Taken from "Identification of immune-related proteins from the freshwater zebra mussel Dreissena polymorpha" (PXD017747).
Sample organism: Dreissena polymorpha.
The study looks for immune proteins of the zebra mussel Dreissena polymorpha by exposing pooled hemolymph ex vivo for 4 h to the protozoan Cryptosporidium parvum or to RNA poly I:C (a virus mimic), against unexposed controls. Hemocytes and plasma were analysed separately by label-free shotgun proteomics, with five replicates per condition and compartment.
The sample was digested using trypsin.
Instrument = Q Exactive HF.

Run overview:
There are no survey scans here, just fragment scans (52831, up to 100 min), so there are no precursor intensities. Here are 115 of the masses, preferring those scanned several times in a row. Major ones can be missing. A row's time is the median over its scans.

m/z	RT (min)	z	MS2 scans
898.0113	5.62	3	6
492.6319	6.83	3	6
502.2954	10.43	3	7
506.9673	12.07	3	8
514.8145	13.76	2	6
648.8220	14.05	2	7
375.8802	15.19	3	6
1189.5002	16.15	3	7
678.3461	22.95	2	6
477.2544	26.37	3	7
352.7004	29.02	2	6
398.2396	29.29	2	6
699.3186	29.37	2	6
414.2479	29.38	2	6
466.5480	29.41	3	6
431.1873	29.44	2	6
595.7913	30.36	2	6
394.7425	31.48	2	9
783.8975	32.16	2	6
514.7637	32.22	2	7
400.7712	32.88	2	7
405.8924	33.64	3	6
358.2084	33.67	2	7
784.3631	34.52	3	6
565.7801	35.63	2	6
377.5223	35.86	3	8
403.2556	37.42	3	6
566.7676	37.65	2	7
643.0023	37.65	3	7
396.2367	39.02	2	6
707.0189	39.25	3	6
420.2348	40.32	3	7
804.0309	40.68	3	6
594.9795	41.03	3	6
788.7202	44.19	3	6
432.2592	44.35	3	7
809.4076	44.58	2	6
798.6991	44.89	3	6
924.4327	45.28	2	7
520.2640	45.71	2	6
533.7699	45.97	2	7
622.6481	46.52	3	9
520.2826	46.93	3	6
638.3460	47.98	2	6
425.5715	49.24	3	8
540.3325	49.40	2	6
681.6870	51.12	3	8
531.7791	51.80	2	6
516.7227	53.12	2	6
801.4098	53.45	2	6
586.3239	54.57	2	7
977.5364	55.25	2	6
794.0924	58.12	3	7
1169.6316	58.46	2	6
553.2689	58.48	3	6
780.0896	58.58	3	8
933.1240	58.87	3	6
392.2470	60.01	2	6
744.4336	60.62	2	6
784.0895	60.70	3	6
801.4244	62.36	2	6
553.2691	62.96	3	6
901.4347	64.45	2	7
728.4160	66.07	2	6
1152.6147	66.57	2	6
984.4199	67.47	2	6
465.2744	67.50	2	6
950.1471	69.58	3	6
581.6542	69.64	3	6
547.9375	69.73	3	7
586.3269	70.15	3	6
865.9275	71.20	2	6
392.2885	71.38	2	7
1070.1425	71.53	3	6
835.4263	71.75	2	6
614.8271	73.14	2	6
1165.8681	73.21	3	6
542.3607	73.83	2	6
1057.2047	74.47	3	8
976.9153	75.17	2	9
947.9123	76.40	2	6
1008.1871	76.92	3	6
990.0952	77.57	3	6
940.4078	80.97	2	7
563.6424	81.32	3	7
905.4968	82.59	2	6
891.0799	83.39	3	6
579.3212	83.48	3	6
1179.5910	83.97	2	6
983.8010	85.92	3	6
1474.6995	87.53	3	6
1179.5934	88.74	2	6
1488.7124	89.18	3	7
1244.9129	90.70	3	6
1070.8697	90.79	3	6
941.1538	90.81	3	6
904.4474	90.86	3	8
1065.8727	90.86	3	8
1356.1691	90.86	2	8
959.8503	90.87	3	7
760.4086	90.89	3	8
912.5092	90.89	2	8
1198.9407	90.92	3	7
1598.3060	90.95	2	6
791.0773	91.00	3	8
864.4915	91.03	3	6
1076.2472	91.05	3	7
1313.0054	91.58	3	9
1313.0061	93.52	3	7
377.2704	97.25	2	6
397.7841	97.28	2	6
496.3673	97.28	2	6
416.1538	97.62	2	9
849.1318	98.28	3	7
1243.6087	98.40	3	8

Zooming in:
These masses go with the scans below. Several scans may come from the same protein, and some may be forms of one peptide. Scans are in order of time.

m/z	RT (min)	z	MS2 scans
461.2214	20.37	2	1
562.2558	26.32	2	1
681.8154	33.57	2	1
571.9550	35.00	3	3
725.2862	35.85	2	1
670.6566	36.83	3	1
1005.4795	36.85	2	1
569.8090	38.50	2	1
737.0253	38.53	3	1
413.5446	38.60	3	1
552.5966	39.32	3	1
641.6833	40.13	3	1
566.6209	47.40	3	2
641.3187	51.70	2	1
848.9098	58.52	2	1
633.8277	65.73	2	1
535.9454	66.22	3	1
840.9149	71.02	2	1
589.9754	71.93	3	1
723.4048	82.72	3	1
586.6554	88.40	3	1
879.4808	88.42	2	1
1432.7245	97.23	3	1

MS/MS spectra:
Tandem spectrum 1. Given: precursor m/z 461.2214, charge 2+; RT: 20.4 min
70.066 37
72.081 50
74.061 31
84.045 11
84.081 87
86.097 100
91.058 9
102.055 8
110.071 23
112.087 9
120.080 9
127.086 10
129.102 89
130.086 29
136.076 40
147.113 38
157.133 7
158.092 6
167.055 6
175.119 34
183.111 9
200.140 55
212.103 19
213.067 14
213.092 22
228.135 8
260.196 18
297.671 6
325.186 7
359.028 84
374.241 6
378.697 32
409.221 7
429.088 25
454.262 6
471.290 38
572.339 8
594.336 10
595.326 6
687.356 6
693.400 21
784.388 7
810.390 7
Leading candidate: M[Oxidation]SDTPNLK
Reliability: 98%
Ions assigned:
- immonium L/I, 86.097
- y1-H2O, 129.102
- immonium K-NH3, 84.081
- y4, 471.290
- y1, 147.113
- immonium P, 70.066
- y7-H2O²⁺, 378.697
- immonium T, 74.061
- y1-NH3, 130.086
- y2, 260.196
- y5, 572.339
- int(PNL), 325.186
- y3, 374.241
- y4-NH3, 454.262
- y6, 687.356

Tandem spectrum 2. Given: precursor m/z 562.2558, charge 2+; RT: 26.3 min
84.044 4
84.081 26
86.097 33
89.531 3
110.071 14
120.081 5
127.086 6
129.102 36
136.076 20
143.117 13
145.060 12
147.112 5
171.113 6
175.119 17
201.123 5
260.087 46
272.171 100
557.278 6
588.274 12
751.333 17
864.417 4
Leading candidate: SGDLYSNDPR
Reliability: 99%
Ions assigned:
- y2, 272.171
- b3, 260.087
- immonium L/I, 86.097
- immonium Y, 136.076
- y1, 175.119
- y6, 751.333
- b2, 145.060
- y5, 588.274
- y7, 864.417

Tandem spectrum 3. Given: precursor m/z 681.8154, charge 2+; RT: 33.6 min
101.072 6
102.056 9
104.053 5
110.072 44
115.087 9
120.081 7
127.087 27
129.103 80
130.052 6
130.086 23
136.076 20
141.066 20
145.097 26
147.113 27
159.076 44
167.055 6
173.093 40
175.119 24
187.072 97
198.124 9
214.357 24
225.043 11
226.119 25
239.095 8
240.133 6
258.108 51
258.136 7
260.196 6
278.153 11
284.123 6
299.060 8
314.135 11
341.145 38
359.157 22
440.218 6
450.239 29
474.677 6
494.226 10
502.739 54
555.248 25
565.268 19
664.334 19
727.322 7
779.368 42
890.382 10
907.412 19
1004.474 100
Leading candidate: GEATPQDVDTAMK
Reliability: 99%
Ions assigned:
- y9, 1004.474
- b2, 187.072
- y1-H2O, 129.103
- y9²⁺, 502.739
- b3, 258.108
- a2, 159.076
- y7, 779.368
- int(AT), 173.093
- b4-H2O, 341.145
- y4, 450.239
- y1, 147.113
- int(AT-CO), 145.097
- int(PQ), 226.119
- y1-NH3, 130.086
- b4, 359.157
- y5, 565.268
- y6, 664.334
- y8, 907.412
- y2, 278.153
- y9-NH3²⁺, 494.226
- immonium E, 102.056
- int(PQ-CO), 198.124
- immonium Q, 101.072
- immonium M, 104.053

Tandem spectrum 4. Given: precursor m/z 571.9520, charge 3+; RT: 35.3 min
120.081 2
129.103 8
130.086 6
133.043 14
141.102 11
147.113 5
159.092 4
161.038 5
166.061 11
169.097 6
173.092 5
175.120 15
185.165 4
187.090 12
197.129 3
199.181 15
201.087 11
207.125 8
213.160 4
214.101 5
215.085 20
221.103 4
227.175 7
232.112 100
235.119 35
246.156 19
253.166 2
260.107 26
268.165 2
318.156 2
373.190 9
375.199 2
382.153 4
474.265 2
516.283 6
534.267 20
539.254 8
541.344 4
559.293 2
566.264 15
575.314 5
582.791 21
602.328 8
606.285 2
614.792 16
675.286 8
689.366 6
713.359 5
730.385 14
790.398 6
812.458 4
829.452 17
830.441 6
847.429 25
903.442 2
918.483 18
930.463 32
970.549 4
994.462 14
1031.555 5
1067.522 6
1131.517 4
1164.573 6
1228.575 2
Leading candidate: C[Carbamidomethyl]VILPHM[Oxidation]GTNTVEAR
Reliability: 99%
Ions assigned:
- a2, 232.112
- int(PH), 235.119
- y9-CH4SO, 930.463
- b2, 260.107
- y8, 847.429
- y11-CH4SO²⁺, 582.791
- y10-CH4SO²⁺, 534.267
- y2, 246.156
- y11²⁺, 614.792
- y10²⁺, 566.264
- y1, 175.120
- int(IL-CO), 199.181
- a1, 133.043
- y9, 994.462
- int(EA), 201.087
- b3, 373.190
- int(PH-CO), 207.125
- int(IL), 227.175
- y10-CH4SO, 1067.522
- y7, 790.398
- y11-CH4SO, 1164.573
- y5, 575.314
- int(EA-CO), 173.092
- int(PHM[Oxidation]), 382.153
- int(VI-CO), 185.165
- int(VI), 213.160
- y10, 1131.517
- y4, 474.265
- y11, 1228.575
- y3, 375.199

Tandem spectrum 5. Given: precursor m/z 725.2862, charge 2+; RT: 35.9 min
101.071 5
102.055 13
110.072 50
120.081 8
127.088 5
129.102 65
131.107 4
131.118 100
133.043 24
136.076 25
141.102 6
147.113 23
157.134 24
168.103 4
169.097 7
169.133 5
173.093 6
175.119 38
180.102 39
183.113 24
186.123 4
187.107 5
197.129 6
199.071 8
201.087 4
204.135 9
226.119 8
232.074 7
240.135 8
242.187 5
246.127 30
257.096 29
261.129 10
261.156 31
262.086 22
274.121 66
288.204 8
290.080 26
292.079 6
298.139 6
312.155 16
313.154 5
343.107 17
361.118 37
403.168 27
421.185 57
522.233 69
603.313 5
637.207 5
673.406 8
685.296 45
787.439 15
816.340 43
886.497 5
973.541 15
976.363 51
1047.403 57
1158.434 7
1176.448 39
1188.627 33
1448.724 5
Leading candidate: LC[Carbamidomethyl]EAC[Carbamidomethyl]MYTC[Carbamidomethyl]GGK
Reliability: 99%
Ions assigned:
- y5, 522.233
- b2, 274.121
- y1-H2O, 129.102
- y4, 421.185
- y9, 1047.403
- y8, 976.363
- y6, 685.296
- y7, 816.340
- y10, 1176.448
- int(C[Carbamidomethyl]EA), 361.118
- y3, 261.156
- a2, 246.127
- b3, 403.168
- int(C[Carbamidomethyl]E), 290.080
- immonium Y, 136.076
- immonium C(cam), 133.043
- y1, 147.113
- int(TC[Carbamidomethyl]), 262.086
- int(C[Carbamidomethyl]EA-H2O), 343.107
- immonium E, 102.055
- y2, 204.135
- y10-H2O, 1158.434
- int(AC[Carbamidomethyl]), 232.074
- int(C[Carbamidomethyl]M), 292.079
- int(EA-CO), 173.093
- y2-NH3, 187.107
- y2-H2O, 186.123
- int(EA), 201.087

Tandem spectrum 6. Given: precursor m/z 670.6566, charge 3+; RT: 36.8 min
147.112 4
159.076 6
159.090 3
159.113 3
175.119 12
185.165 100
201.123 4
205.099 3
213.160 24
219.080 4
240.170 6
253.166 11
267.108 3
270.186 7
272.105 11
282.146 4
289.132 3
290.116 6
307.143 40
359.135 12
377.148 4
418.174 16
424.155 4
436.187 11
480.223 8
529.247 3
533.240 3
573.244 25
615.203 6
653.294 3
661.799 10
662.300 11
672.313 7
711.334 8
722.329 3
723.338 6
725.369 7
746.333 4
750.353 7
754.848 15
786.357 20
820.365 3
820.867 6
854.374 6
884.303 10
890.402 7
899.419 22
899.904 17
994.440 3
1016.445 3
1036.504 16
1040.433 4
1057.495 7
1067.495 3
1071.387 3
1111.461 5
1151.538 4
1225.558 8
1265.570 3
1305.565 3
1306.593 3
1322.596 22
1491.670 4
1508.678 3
Leading candidate: VIGTMSVGNDHINVHEC[Carbamidomethyl]K
Reliability: 99%
Ions assigned:
- a2, 185.165
- y2, 307.143
- y4, 573.244
- b2, 213.160
- y16²⁺, 899.419
- y11, 1322.596
- y6, 786.357
- y8, 1036.504
- y3-H2O, 418.174
- y13²⁺, 754.848
- y3, 436.187
- y11²⁺ isotope, 662.300
- y11²⁺, 661.799
- y12²⁺, 711.334
- int(NDHI), 480.223
- y5, 672.313
- y16-H2O²⁺, 890.402
- b3, 270.186
- y14²⁺ isotope, 820.867
- y2-NH3, 290.116
- int(GT), 159.076
- y13-NH3²⁺, 746.333
- y9, 1151.538
- y13-NH3, 1491.670
- int(MS), 219.080
- y1, 147.112
- int(GTMS), 377.148
- int(GNDH), 424.155
- y2-H2O, 289.132
- y14²⁺, 820.365
- y13, 1508.678
- int(HE), 267.108
- y11-NH3²⁺, 653.294
- y10, 1265.570
- y11-NH3, 1305.565

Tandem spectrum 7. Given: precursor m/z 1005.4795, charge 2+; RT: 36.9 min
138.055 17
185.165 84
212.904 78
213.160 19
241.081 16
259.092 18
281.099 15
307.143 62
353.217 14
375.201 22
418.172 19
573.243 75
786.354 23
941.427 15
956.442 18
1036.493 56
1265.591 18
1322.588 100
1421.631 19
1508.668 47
Same neutral mass as scan 6, in a different charge state and at about the same time. The peaks in common include that scan's b2, y2, y4, y6, y8, y10, y11 and y13.
Leading candidate: VIGTMSVGNDHINVHEC[Carbamidomethyl]K
Reliability: 99%
Ions assigned:
- y11, 1322.588
- a2, 185.165
- y4, 573.243
- y2, 307.143
- y8, 1036.493
- y13, 1508.668
- y6, 786.354
- y12, 1421.631
- b2, 213.160
- y3-H2O, 418.172
- b10-H2O, 956.442
- y10, 1265.591
- b4-H2O, 353.217

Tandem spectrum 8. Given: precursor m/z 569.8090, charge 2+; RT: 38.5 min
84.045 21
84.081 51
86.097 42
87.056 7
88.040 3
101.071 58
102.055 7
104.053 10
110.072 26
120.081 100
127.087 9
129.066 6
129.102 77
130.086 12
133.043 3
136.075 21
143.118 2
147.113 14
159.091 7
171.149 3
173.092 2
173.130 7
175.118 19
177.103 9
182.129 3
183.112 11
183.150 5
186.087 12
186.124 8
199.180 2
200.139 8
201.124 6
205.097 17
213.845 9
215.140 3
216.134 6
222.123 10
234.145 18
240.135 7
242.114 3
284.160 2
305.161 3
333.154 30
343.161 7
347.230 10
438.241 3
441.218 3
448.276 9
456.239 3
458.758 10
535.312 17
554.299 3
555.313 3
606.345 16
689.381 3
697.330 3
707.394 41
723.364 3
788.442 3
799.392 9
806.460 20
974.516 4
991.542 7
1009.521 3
Leading candidate: FGQVTASTLSK
Reliability: 99%
Ions assigned:
- immonium F, 120.081
- y1-H2O, 129.102
- immonium Q, 101.071
- immonium K-NH3, 84.081
- immonium L/I, 86.097
- y7, 707.394
- b3, 333.154
- immonium Q-NH3, 84.045
- y8, 806.460
- y2, 234.145
- b2, 205.097
- y5, 535.312
- y6, 606.345
- y1, 147.113
- int(GQ), 186.087
- y1-NH3, 130.086
- int(VT-H2O), 183.112
- y9-H2O²⁺, 458.758
- y3, 347.230
- y4, 448.276
- a2, 177.103
- y10, 991.542
- int(VT-CO), 173.130
- int(VT), 201.124
- y2-H2O, 216.134
- y10-NH3, 974.516
- y7-H2O, 689.381
- a3, 305.161
- int(TL), 215.140
- int(TA), 173.092

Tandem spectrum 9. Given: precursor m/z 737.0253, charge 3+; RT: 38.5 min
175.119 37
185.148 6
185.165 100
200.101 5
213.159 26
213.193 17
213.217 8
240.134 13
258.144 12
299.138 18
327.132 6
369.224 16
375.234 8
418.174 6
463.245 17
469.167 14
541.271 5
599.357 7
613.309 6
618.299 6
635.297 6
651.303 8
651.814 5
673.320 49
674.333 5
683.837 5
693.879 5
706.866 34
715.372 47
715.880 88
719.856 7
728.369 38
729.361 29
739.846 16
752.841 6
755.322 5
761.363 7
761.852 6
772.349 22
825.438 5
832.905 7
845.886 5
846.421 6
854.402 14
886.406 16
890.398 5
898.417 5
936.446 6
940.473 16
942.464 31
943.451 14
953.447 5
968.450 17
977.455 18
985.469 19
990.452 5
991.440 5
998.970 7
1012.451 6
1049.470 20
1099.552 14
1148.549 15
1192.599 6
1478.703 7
Leading candidate: not identified

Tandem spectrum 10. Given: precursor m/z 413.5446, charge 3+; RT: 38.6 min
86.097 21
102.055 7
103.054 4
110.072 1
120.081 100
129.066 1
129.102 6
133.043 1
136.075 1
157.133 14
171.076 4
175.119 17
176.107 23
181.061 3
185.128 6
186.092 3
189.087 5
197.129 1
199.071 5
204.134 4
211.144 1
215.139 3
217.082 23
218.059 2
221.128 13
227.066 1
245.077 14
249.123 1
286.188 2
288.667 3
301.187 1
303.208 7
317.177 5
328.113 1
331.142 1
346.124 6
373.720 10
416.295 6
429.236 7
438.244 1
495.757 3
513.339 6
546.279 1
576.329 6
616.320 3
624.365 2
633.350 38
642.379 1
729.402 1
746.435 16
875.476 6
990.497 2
Leading candidate: FTDELGC[Carbamidomethyl]IKR
Reliability: 99%
Ions assigned:
- immonium F, 120.081
- y5, 633.350
- int(TD), 217.082
- immonium L/I, 86.097
- y1, 175.119
- y6, 746.435
- int(DE), 245.077
- a2, 221.128
- y6²⁺, 373.720
- y7-H2O²⁺, 429.236
- immonium E, 102.055
- y4, 576.329
- int(TDE), 346.124
- y7, 875.476
- y3, 416.295
- int(TD-CO), 189.087
- y5²⁺, 317.177
- int(TD-H2O), 199.071
- y4²⁺, 288.667
- y8²⁺, 495.757
- y5-NH3, 616.320
- int(GC[Carbamidomethyl]), 218.059
- y8, 990.497
- y2-NH3, 286.188
- y7²⁺, 438.244
- int(LGC[Carbamidomethyl]), 331.142
- int(DE-H2O), 227.066
- b2, 249.123
- y6-NH3, 729.402
- int(TDE-H2O), 328.113
- immonium C(cam), 133.043
- y9²⁺, 546.279

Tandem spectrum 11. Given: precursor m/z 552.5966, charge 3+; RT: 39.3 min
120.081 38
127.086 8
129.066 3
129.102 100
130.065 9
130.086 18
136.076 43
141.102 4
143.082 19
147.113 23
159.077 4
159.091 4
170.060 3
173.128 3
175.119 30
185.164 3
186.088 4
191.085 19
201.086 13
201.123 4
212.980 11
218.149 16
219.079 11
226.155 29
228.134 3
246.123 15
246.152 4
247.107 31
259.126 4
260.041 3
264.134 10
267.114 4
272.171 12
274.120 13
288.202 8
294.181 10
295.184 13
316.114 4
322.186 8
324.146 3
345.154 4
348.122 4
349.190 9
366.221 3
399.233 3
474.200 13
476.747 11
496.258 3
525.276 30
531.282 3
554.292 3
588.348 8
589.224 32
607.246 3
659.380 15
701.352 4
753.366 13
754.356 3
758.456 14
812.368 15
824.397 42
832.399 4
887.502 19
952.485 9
Leading candidate: QYAEDPKAGEAFMAK
Reliability: 99%
Ions assigned:
- y1-H2O, 129.102
- immonium Y, 136.076
- y8, 824.397
- immonium F, 120.081
- b5-H2O, 589.224
- y10²⁺, 525.276
- int(PK), 226.155
- y1, 147.113
- y1-NH3, 130.086
- y2, 218.149
- b4-H2O, 474.200
- b2-H2O, 274.120
- y7, 753.366
- int(AE), 201.086
- y9²⁺, 476.747
- a2, 264.134
- y3, 349.190
- y9, 952.485
- b3-H2O, 345.154
- int(AED), 316.114
- y2-NH3, 201.123
- int(PKAGEA), 554.292
- y4, 496.258
- int(AG), 129.066

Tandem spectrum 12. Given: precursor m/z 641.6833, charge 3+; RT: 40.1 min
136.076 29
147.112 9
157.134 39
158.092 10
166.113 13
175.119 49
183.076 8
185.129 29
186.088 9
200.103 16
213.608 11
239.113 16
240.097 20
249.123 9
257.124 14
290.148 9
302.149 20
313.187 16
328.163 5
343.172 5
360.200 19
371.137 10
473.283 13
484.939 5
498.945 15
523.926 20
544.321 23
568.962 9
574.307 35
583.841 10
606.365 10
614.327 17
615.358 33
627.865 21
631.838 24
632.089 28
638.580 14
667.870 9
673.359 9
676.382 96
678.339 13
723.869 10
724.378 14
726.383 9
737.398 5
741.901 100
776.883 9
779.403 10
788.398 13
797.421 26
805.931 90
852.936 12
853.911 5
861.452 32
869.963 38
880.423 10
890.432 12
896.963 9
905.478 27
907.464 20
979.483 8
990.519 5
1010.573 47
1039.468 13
Leading candidate: LAQQMANRPAVQAALGQR
Reliability: 99%
Ions assigned:
- y14²⁺, 741.901
- y13²⁺, 676.382
- y15²⁺, 805.931
- y1, 175.119
- y10, 1010.573
- a2, 157.134
- y16²⁺, 869.963
- y6, 615.358
- y16-NH3²⁺, 861.452
- b2, 185.129
- y17²⁺, 905.478
- y15-NH3²⁺, 797.421
- y5, 544.321
- y3, 360.200
- b3, 313.187
- int(AQ), 200.103
- int(QQ), 257.124
- y4, 473.283
- y11²⁺, 583.841
- y1-NH3, 158.092
- y7-NH3, 726.383
- y17-NH3²⁺, 896.963
- y13-NH3²⁺, 667.870
- int(AN), 186.088
- y3-NH3, 343.172
- int(AQQ), 328.163

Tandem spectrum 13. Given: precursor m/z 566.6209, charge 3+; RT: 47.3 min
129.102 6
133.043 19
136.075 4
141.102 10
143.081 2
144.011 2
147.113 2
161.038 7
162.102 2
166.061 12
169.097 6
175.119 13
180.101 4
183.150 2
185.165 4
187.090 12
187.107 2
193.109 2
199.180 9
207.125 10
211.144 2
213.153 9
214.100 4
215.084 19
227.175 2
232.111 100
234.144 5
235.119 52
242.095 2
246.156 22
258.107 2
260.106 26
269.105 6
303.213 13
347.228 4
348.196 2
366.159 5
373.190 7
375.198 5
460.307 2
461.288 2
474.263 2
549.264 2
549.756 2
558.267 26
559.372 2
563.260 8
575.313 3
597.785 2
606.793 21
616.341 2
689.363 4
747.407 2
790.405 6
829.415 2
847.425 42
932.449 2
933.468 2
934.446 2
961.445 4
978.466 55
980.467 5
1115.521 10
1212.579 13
Relative to scan 4, this peptide measures about 15.99 Da lighter. Recurring here: scan 4's b3, y1, y2, y3, y4, y5, y7 and y8. Moved by the same mass, divided by the ion's charge: scan 4's y9 to 978.466, y10 to 1115.521, y10²⁺ to 558.267, y11 to 1212.579, y11²⁺ to 606.793.
Leading candidate: C[Carbamidomethyl]VILPHMGTNTVEAR
Reliability: 99%
Ions assigned:
- a2, 232.111
- y9, 978.466
- int(PH), 235.119
- y8, 847.425
- b2, 260.106
- y10²⁺, 558.267
- y2, 246.156
- y11²⁺, 606.793
- a1, 133.043
- y11, 1212.579
- y1, 175.119
- y10, 1115.521
- int(PH-CO), 207.125
- int(IL-CO), 199.180
- b3, 373.190
- int(HM), 269.105
- y7, 790.405
- y3, 375.198
- int(PHM), 366.159
- y9-NH3, 961.445
- y6, 689.363
- y5, 575.313
- int(IL), 227.175
- y11-H2O²⁺, 597.785
- y4, 474.263
- y10-H2O²⁺, 549.264
- int(LP-CO), 183.150
- int(LP), 211.144
- y10-NH3²⁺, 549.756
- y8-H2O, 829.415
- b2-H2O, 242.095
- int(ILPH), 461.288

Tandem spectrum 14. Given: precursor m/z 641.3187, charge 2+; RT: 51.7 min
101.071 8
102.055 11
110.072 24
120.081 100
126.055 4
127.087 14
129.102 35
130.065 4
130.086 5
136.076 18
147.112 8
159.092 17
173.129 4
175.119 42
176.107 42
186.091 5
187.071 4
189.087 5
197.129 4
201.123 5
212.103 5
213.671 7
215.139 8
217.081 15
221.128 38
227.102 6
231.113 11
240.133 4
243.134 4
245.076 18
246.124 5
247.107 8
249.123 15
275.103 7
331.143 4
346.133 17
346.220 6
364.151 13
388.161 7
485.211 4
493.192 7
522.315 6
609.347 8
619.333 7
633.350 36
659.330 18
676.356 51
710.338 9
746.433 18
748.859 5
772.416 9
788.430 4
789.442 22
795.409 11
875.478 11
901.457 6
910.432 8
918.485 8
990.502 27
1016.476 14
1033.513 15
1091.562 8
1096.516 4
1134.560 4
Against scan 10, this peptide measures about 43.01 Da heavier. Recurring here: scan 10's b2 and y1. Moved by the same mass: that scan's y4 to 619.333, y5 to 676.356, y6 to 789.442, y7 to 918.485, y8 to 1033.513.
Leading candidate: FTDELGC[Carbamidomethyl]IK[Carbamyl]R
Reliability: 90%
Ions assigned:
- immonium F, 120.081
- y5, 676.356
- y1, 175.119
- a2, 221.128
- y6, 789.442
- int(DE), 245.076
- y5-NH3, 659.330
- int(TD), 217.081
- b2, 249.123
- y8, 1033.513
- y8-NH3, 1016.476
- b3, 364.151
- b2-H2O, 231.113
- immonium E, 102.055
- y6-NH3, 772.416
- int(EL-CO), 215.139
- y7, 918.485
- y4, 619.333
- b4, 493.192
- y2, 346.220
- y7-NH3, 901.457
- int(TD-CO), 189.087
- int(EL), 243.134
- int(LGC[Carbamidomethyl]), 331.143
- y9, 1134.560

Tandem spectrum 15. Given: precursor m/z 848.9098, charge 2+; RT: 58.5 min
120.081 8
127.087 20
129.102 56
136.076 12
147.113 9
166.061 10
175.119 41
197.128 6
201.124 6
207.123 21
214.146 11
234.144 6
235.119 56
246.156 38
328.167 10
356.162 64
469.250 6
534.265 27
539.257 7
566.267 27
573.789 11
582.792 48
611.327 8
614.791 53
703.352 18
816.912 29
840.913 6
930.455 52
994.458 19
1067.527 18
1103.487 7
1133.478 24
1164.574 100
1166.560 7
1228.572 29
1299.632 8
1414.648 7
Leading candidate: C[Pyro-carbamidomethyl]VILPHM[Oxidation]GTNTVEAR
Reliability: 40%
Ions assigned:
- y11-CH4SO, 1164.574
- b3, 356.162
- y11²⁺, 614.791
- y11-CH4SO²⁺, 582.792
- y1, 175.119
- y2, 246.156
- y11, 1228.572
- precursor-CH4SO²⁺, 816.912
- y10-CH4SO²⁺, 534.265
- y10²⁺, 566.267
- y9, 994.458
- b6, 703.352
- y10-CH4SO, 1067.527
- a3, 328.167
- b4, 469.250

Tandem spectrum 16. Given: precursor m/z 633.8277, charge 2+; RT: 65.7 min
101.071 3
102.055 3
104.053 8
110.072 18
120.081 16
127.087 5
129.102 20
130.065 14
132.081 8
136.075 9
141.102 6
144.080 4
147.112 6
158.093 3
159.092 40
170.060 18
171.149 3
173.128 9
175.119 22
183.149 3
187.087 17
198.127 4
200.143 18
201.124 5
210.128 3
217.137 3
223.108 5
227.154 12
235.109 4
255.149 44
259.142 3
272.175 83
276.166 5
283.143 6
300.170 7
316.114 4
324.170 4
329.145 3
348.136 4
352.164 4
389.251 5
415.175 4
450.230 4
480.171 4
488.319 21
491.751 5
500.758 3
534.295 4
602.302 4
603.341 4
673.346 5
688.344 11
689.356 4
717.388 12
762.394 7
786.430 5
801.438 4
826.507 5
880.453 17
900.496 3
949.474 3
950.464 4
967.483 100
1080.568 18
Leading candidate: WISYNDVLTR
Reliability: 99%
Ions assigned:
- y8, 967.483
- a2, 272.175
- immonium W, 159.092
- y1, 175.119
- y4, 488.319
- y9, 1080.568
- y7, 880.453
- y6, 717.388
- immonium Y, 136.075
- int(IS-CO), 173.128
- b2, 300.170
- y2, 276.166
- y3, 389.251
- int(IS), 201.124
- int(SYND), 480.171
- y5, 603.341
- y8-NH3, 950.464
- y2-NH3, 259.142
- y8-H2O, 949.474
- int(NDV), 329.145
- y1-NH3, 158.093

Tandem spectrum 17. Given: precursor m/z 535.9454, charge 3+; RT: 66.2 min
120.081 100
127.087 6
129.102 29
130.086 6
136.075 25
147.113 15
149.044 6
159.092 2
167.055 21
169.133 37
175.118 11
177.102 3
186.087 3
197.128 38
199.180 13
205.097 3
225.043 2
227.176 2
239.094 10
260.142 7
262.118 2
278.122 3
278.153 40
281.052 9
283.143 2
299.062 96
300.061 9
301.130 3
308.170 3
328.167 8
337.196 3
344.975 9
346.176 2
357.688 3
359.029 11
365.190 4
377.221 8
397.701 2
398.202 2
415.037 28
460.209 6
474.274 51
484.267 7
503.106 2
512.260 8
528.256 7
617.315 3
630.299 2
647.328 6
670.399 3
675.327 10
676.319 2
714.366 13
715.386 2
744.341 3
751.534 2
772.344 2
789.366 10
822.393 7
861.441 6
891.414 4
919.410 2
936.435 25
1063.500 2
Leading candidate: FGGLHYFNPVPVMK
Reliability: 99%
Ions assigned:
- immonium F, 120.081
- y4, 474.274
- y2, 278.153
- int(PV), 197.128
- int(PV-CO), 169.133
- y1-H2O, 129.102
- immonium Y, 136.075
- b8, 936.435
- y1, 147.113
- b6, 675.327
- y3, 377.221
- b5, 512.260
- int(PVM), 328.167
- a5, 484.267
- b7, 822.393
- y2-H2O, 260.142
- b8-NH3²⁺, 460.209
- y1-NH3, 130.086
- a6, 647.328
- int(GGLH), 365.190
- b2, 205.097
- y6, 670.399
- int(GLH), 308.170
- int(HY), 301.130
- a2, 177.102
- b8-NH3, 919.410
- b3, 262.118

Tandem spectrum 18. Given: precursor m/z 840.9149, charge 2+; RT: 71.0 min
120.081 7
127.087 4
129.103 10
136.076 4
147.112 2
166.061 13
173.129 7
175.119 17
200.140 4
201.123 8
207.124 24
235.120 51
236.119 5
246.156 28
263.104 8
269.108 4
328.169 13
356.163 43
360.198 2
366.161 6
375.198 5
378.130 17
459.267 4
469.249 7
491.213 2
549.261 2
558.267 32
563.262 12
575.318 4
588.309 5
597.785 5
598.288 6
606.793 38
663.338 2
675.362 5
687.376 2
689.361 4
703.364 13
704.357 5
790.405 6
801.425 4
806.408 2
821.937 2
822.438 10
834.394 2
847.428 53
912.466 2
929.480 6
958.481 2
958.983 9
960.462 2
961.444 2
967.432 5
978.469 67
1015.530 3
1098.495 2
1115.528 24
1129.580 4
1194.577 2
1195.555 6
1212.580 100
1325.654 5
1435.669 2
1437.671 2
Against scan 13, this peptide measures about 17.03 Da lighter. Shared peaks include scan 13's y6, y7, y8, y9, y10, y10²⁺, y11 and y11²⁺. Shifted by that mass: that scan's b3 to 356.163.
Leading candidate: C[Pyro-carbamidomethyl]VILPHMGTNTVEAR
Reliability: 70%
Ions assigned:
- y11, 1212.580
- y9, 978.469
- y8, 847.428
- int(PH), 235.120
- b3, 356.163
- y11²⁺, 606.793
- y10²⁺, 558.267
- y2, 246.156
- int(PH-CO), 207.124
- y10, 1115.528
- y1, 175.119
- b6, 703.364
- a3, 328.169
- int(TV), 201.123
- b4, 469.249
- int(TV-CO), 173.129
- y11-H2O²⁺ isotope, 598.288
- y7, 790.405
- y11-NH3, 1195.555
- int(PHM), 366.161
- y11-H2O²⁺, 597.785
- y12, 1325.654
- a6, 675.362
- y3, 375.198
- int(HM), 269.108
- y6, 689.361
- y5, 575.318
- y12²⁺, 663.338
- b7, 834.394
- y9-H2O, 960.462
- y9-NH3, 961.444
- y11-H2O, 1194.577
- b13, 1435.669
- y10-H2O²⁺, 549.261
- y10-NH3, 1098.495
- a7, 806.408

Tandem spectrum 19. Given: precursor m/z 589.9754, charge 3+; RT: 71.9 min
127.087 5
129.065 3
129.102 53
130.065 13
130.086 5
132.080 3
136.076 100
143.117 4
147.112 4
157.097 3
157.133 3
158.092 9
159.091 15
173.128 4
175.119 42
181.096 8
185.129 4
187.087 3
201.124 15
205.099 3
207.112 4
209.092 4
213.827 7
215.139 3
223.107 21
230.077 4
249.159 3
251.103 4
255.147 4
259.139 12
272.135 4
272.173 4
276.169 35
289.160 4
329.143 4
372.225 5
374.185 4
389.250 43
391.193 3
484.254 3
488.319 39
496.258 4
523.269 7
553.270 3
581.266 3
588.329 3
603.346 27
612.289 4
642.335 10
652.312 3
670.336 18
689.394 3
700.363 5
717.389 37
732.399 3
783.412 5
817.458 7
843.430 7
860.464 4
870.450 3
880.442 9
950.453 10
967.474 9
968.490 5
Compared with scan 16, the neutral mass is about 501.26 Da heavier. Shared peaks include scan 16's y1, y2, y3, y4, y5 and y6.
Leading candidate: EPFKWISYNDVLTR
Reliability: 99%
Ions assigned:
- immonium Y, 136.076
- y3, 389.250
- y1, 175.119
- y4, 488.319
- y6, 717.389
- y2, 276.169
- y5, 603.346
- int(SY-CO), 223.107
- b5-H2O, 670.336
- immonium W, 159.091
- int(IS), 201.124
- y2-NH3, 259.139
- y8-NH3, 950.453
- y1-NH3, 158.092
- y6-NH3, 700.363
- b6-H2O, 783.412
- y3-NH3, 372.225
- b2-H2O, 209.092
- int(ND), 230.077
- int(IS-CO), 173.128
- int(NDV), 329.143
- int(SY), 251.103
- int(LT), 215.139
- b7-H2O, 870.450

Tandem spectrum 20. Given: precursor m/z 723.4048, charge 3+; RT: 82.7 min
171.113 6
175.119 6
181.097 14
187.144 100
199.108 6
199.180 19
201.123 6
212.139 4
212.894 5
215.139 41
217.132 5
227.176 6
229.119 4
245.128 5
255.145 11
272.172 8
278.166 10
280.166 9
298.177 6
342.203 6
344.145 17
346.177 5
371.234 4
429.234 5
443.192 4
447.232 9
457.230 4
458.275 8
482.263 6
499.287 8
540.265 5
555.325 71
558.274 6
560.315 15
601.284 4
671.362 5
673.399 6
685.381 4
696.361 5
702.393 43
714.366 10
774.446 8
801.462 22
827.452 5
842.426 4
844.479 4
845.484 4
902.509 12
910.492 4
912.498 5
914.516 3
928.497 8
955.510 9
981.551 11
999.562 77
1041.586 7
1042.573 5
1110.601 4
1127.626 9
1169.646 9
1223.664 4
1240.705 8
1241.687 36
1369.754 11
Leading candidate: TLLDDIKELQPTVFPSVPR
Reliability: 99%
Ions assigned:
- a2, 187.144
- y9, 999.562
- y5, 555.325
- y6, 702.393
- b2, 215.139
- y7, 801.462
- int(LDD), 344.145
- int(PT-H2O), 181.097
- y8, 902.509
- y12, 1369.754
- y2-NH3, 255.145
- y9-H2O, 981.551
- y5²⁺, 278.166
- y10, 1127.626
- b10, 1169.646
- int(PTV-H2O), 280.166
- y11, 1240.705
- y2, 272.172
- b8, 928.497
- y4, 458.275
- int(KELQ), 499.287
- b9, 1041.586
- int(PT), 199.108
- y1, 175.119
- int(PT-CO), 171.113
- int(PTV), 298.177
- int(TV), 201.123
- b5, 558.274
- int(FP), 245.128
- int(FP-CO), 217.132
- b5-H2O, 540.265
- b6, 671.362
- y10-NH3, 1110.601
- b8-H2O, 910.492
- y12²⁺, 685.381
- int(LD), 229.119
- int(LLDD), 457.230
Probable second peptide in the scan: IIDPFTLKPLDAATILSNAR, charge 3, m/z 723.75; its peaks: b2 227.176, b3 342.203, y4 447.232, y5 560.315, y6 673.399, y7 774.446, y8 845.484, y12 1241.687

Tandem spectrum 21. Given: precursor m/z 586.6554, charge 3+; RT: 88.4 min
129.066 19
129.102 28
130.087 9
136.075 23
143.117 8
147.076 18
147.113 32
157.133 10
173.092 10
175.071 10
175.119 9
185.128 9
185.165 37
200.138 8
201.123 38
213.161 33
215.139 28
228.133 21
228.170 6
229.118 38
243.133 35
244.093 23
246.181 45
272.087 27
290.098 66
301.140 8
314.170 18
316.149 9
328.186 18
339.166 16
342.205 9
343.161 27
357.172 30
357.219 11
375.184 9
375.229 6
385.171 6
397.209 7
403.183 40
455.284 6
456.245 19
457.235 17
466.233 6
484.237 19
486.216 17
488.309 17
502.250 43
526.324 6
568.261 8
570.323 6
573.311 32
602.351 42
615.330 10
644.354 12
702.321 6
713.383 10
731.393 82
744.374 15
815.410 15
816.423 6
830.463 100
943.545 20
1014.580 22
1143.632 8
Leading candidate: SSDLVIEAIVENLEVK
Reliability: 99%
Ions assigned:
- y7, 830.463
- y6, 731.393
- b3, 290.098
- y2, 246.181
- b5, 502.250
- y5, 602.351
- b4, 403.183
- int(DL-CO), 201.123
- int(DL), 229.118
- int(LV-CO), 185.165
- int(IE), 243.133
- int(LV), 213.161
- y1, 147.113
- int(IE-CO), 215.139
- y1-H2O, 129.102
- int(VEN), 343.161
- b3-H2O, 272.087
- int(EN), 244.093
- y9, 1014.580
- int(NL), 228.133
- y8, 943.545
- int(IVEN), 456.245
- b5-H2O, 484.237
- int(DLV), 328.186
- a2, 147.076
- int(IEA), 314.170
- y4, 488.309
- int(ENLE), 486.216
- b7, 744.374
- b8, 815.410
- y6-H2O, 713.383
- int(AI-CO), 157.133
- b2, 175.071
- b6, 615.330
- int(AI), 185.128
- int(SDL), 316.149
- int(VIE), 342.205
- y1-NH3, 130.087
- int(NL-CO), 200.138
- y10, 1143.632
- y2-H2O, 228.170
- b4-H2O, 385.171
- int(LVIE), 455.284

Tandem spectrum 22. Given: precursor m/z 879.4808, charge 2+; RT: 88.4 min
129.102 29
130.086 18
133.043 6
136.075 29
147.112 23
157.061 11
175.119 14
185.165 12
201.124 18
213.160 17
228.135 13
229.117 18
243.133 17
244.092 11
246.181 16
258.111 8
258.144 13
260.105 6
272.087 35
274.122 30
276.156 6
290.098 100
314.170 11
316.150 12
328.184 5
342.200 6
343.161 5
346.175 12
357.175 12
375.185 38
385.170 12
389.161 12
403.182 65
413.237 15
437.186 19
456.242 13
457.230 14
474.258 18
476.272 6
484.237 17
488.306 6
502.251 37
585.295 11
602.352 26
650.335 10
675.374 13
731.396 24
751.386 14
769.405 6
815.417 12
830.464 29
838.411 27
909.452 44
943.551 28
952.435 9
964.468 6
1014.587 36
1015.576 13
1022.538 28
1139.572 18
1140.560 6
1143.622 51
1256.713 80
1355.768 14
Same neutral mass as scan 21, in a different charge state and at about the same time. Recurring here: that scan's y2, y4, y5, y6, y7, y8, y9 and y10.
Leading candidate: SSDLVIEAIVENLEVK
Reliability: 99%
Ions assigned:
- b3, 290.098
- y11, 1256.713
- b4, 403.182
- y10, 1143.622
- a4, 375.185
- b5, 502.251
- y9, 1014.587
- b3-H2O, 272.087
- y1-H2O, 129.102
- y7, 830.464
- y8, 943.551
- y5, 602.352
- y6, 731.396
- y1, 147.112
- a5, 474.258
- int(DL), 229.117
- int(DL-CO), 201.124
- y1-NH3, 130.086
- b5-H2O, 484.237
- int(IE), 243.133
- int(LV), 213.160
- y2, 246.181
- int(VIEA), 413.237
- y12, 1355.768
- int(IVEN), 456.242
- int(NL), 228.135
- b4-H2O, 385.170
- int(LV-CO), 185.165
- b8, 815.417
- int(ENL), 357.175
- int(SDL), 316.150
- b2-H2O, 157.061
- int(EN), 244.092
- int(IEA), 314.170
- y4, 488.306
- int(VIE), 342.200
- int(VEN), 343.161
Probable second peptide in the scan: LC[Carbamidomethyl]YVALDFDQEMQIASTSSSLEK, charge 3, m/z 879.08; its peaks: b2 274.122, y2 276.156, b3 437.186, y4 476.272, y6 650.335, y7 751.386, y8 838.411, y9 909.452, y10 1022.538

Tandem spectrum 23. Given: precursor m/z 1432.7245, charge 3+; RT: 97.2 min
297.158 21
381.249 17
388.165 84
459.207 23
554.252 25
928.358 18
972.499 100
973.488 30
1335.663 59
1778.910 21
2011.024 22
Leading candidate: NC[Carbamidomethyl]LAPVLAC[Carbamidomethyl]TNLFNTNNLVVTADDTLISYLPLAHSYER isolated at M+3
Reliability: 50%
Ions assigned:
- y8, 972.499
- b3, 388.165
- y11, 1335.663
- y17-H2O²⁺, 973.488
- y4, 554.252
- b4, 459.207
- int(LAPV), 381.249

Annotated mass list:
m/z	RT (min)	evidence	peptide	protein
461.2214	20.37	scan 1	M[Oxidation]SDTPNLK	long-chain-fatty-acid--CoA ligase (A0A9D4CYI0)
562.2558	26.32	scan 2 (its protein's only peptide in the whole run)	SGDLYSNDPR	SEC7 domain-containing protein (A0A9D4RWK6) (rests on one peptide)
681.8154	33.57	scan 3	GEATPQDVDTAMK	Hydroxyacyl-coenzyme A dehydrogenase, mitochondrial (A0A9D4RN86)
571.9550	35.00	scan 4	C[Carbamidomethyl]VILPHM[Oxidation]GTNTVEAR	Glyoxylate reductase/hydroxypyruvate reductase (A0A9D4F1R7)
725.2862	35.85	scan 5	LC[Carbamidomethyl]EAC[Carbamidomethyl]MYTC[Carbamidomethyl]GGK	long-chain-fatty-acid--CoA ligase (A0A9D4CYI0)
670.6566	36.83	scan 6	VIGTMSVGNDHINVHEC[Carbamidomethyl]K	Glyoxylate reductase/hydroxypyruvate reductase (A0A9D4F1R7)
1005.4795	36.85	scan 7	VIGTMSVGNDHINVHEC[Carbamidomethyl]K	Glyoxylate reductase/hydroxypyruvate reductase (A0A9D4F1R7)
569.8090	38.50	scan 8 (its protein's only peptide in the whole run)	FGQVTASTLSK	SAP domain-containing protein (A0A9D4J527) (rests on one peptide)
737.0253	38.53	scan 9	unknown	-
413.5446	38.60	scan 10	FTDELGC[Carbamidomethyl]IKR	Uncharacterized protein (A0A9D4GE57)
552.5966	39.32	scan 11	QYAEDPKAGEAFMAK	Hydroxyacyl-coenzyme A dehydrogenase, mitochondrial (A0A9D4RN86)
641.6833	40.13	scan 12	LAQQMANRPAVQAALGQR	Chromatin target of PRMT1 protein C-terminal domain-containing protein (A0A9D4MUE1)
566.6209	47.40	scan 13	C[Carbamidomethyl]VILPHMGTNTVEAR	Glyoxylate reductase/hydroxypyruvate reductase (A0A9D4F1R7)
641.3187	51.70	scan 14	FTDELGC[Carbamidomethyl]IK[Carbamyl]R	Uncharacterized protein (A0A9D4GE57)
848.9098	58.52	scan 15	C[Pyro-carbamidomethyl]VILPHM[Oxidation]GTNTVEAR (only a guess)	Glyoxylate reductase/hydroxypyruvate reductase (A0A9D4F1R7), if the peptide is right
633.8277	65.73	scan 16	WISYNDVLTR	long-chain-fatty-acid--CoA ligase (A0A9D4CYI0)
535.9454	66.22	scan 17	FGGLHYFNPVPVMK	Hydroxyacyl-coenzyme A dehydrogenase, mitochondrial (A0A9D4RN86)
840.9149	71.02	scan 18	C[Pyro-carbamidomethyl]VILPHMGTNTVEAR (uncertain)	Glyoxylate reductase/hydroxypyruvate reductase (A0A9D4F1R7), if the peptide is right
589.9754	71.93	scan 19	EPFKWISYNDVLTR	long-chain-fatty-acid--CoA ligase (A0A9D4CYI0)
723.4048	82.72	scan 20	TLLDDIKELQPTVFPSVPR	long-chain-fatty-acid--CoA ligase (A0A9D4CYI0)
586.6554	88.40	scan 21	SSDLVIEAIVENLEVK	Hydroxyacyl-coenzyme A dehydrogenase, mitochondrial (A0A9D4RN86)
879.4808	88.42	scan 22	SSDLVIEAIVENLEVK	Hydroxyacyl-coenzyme A dehydrogenase, mitochondrial (A0A9D4RN86)
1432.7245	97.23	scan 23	NC[Carbamidomethyl]LAPVLAC[Carbamidomethyl]TNLFNTNNLVVTADDTLISYLPLAHSYER isolated at M+3 (uncertain)	long-chain-fatty-acid--CoA ligase (A0A9D4CYI0), if the peptide is right

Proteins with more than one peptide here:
- Scans 1, 5, 16, 19 and 20: 5 peptides of long-chain-fatty-acid--CoA ligase (DPMN_041282, A0A9D4CYI0). These scans cover residues 108-121, 205-212, 320-331 and 341-359 of its 394 residues. Scan 23 may belong here too.
- Scans 3, 11, 17, 21 and 22: 4 peptides of Hydroxyacyl-coenzyme A dehydrogenase, mitochondrial (DPMN_035721, A0A9D4RN86). These scans cover residues 76-90, 107-122, 161-174 and 232-244 of its 310 residues.
- Scans 4, 6, 7 and 13: 2 peptides of Glyoxylate reductase/hydroxypyruvate reductase (DPMN_168423, A0A9D4F1R7). These scans cover residues 72-89 and 281-295 of its 311 residues. Scans 15 and 18 may belong here too.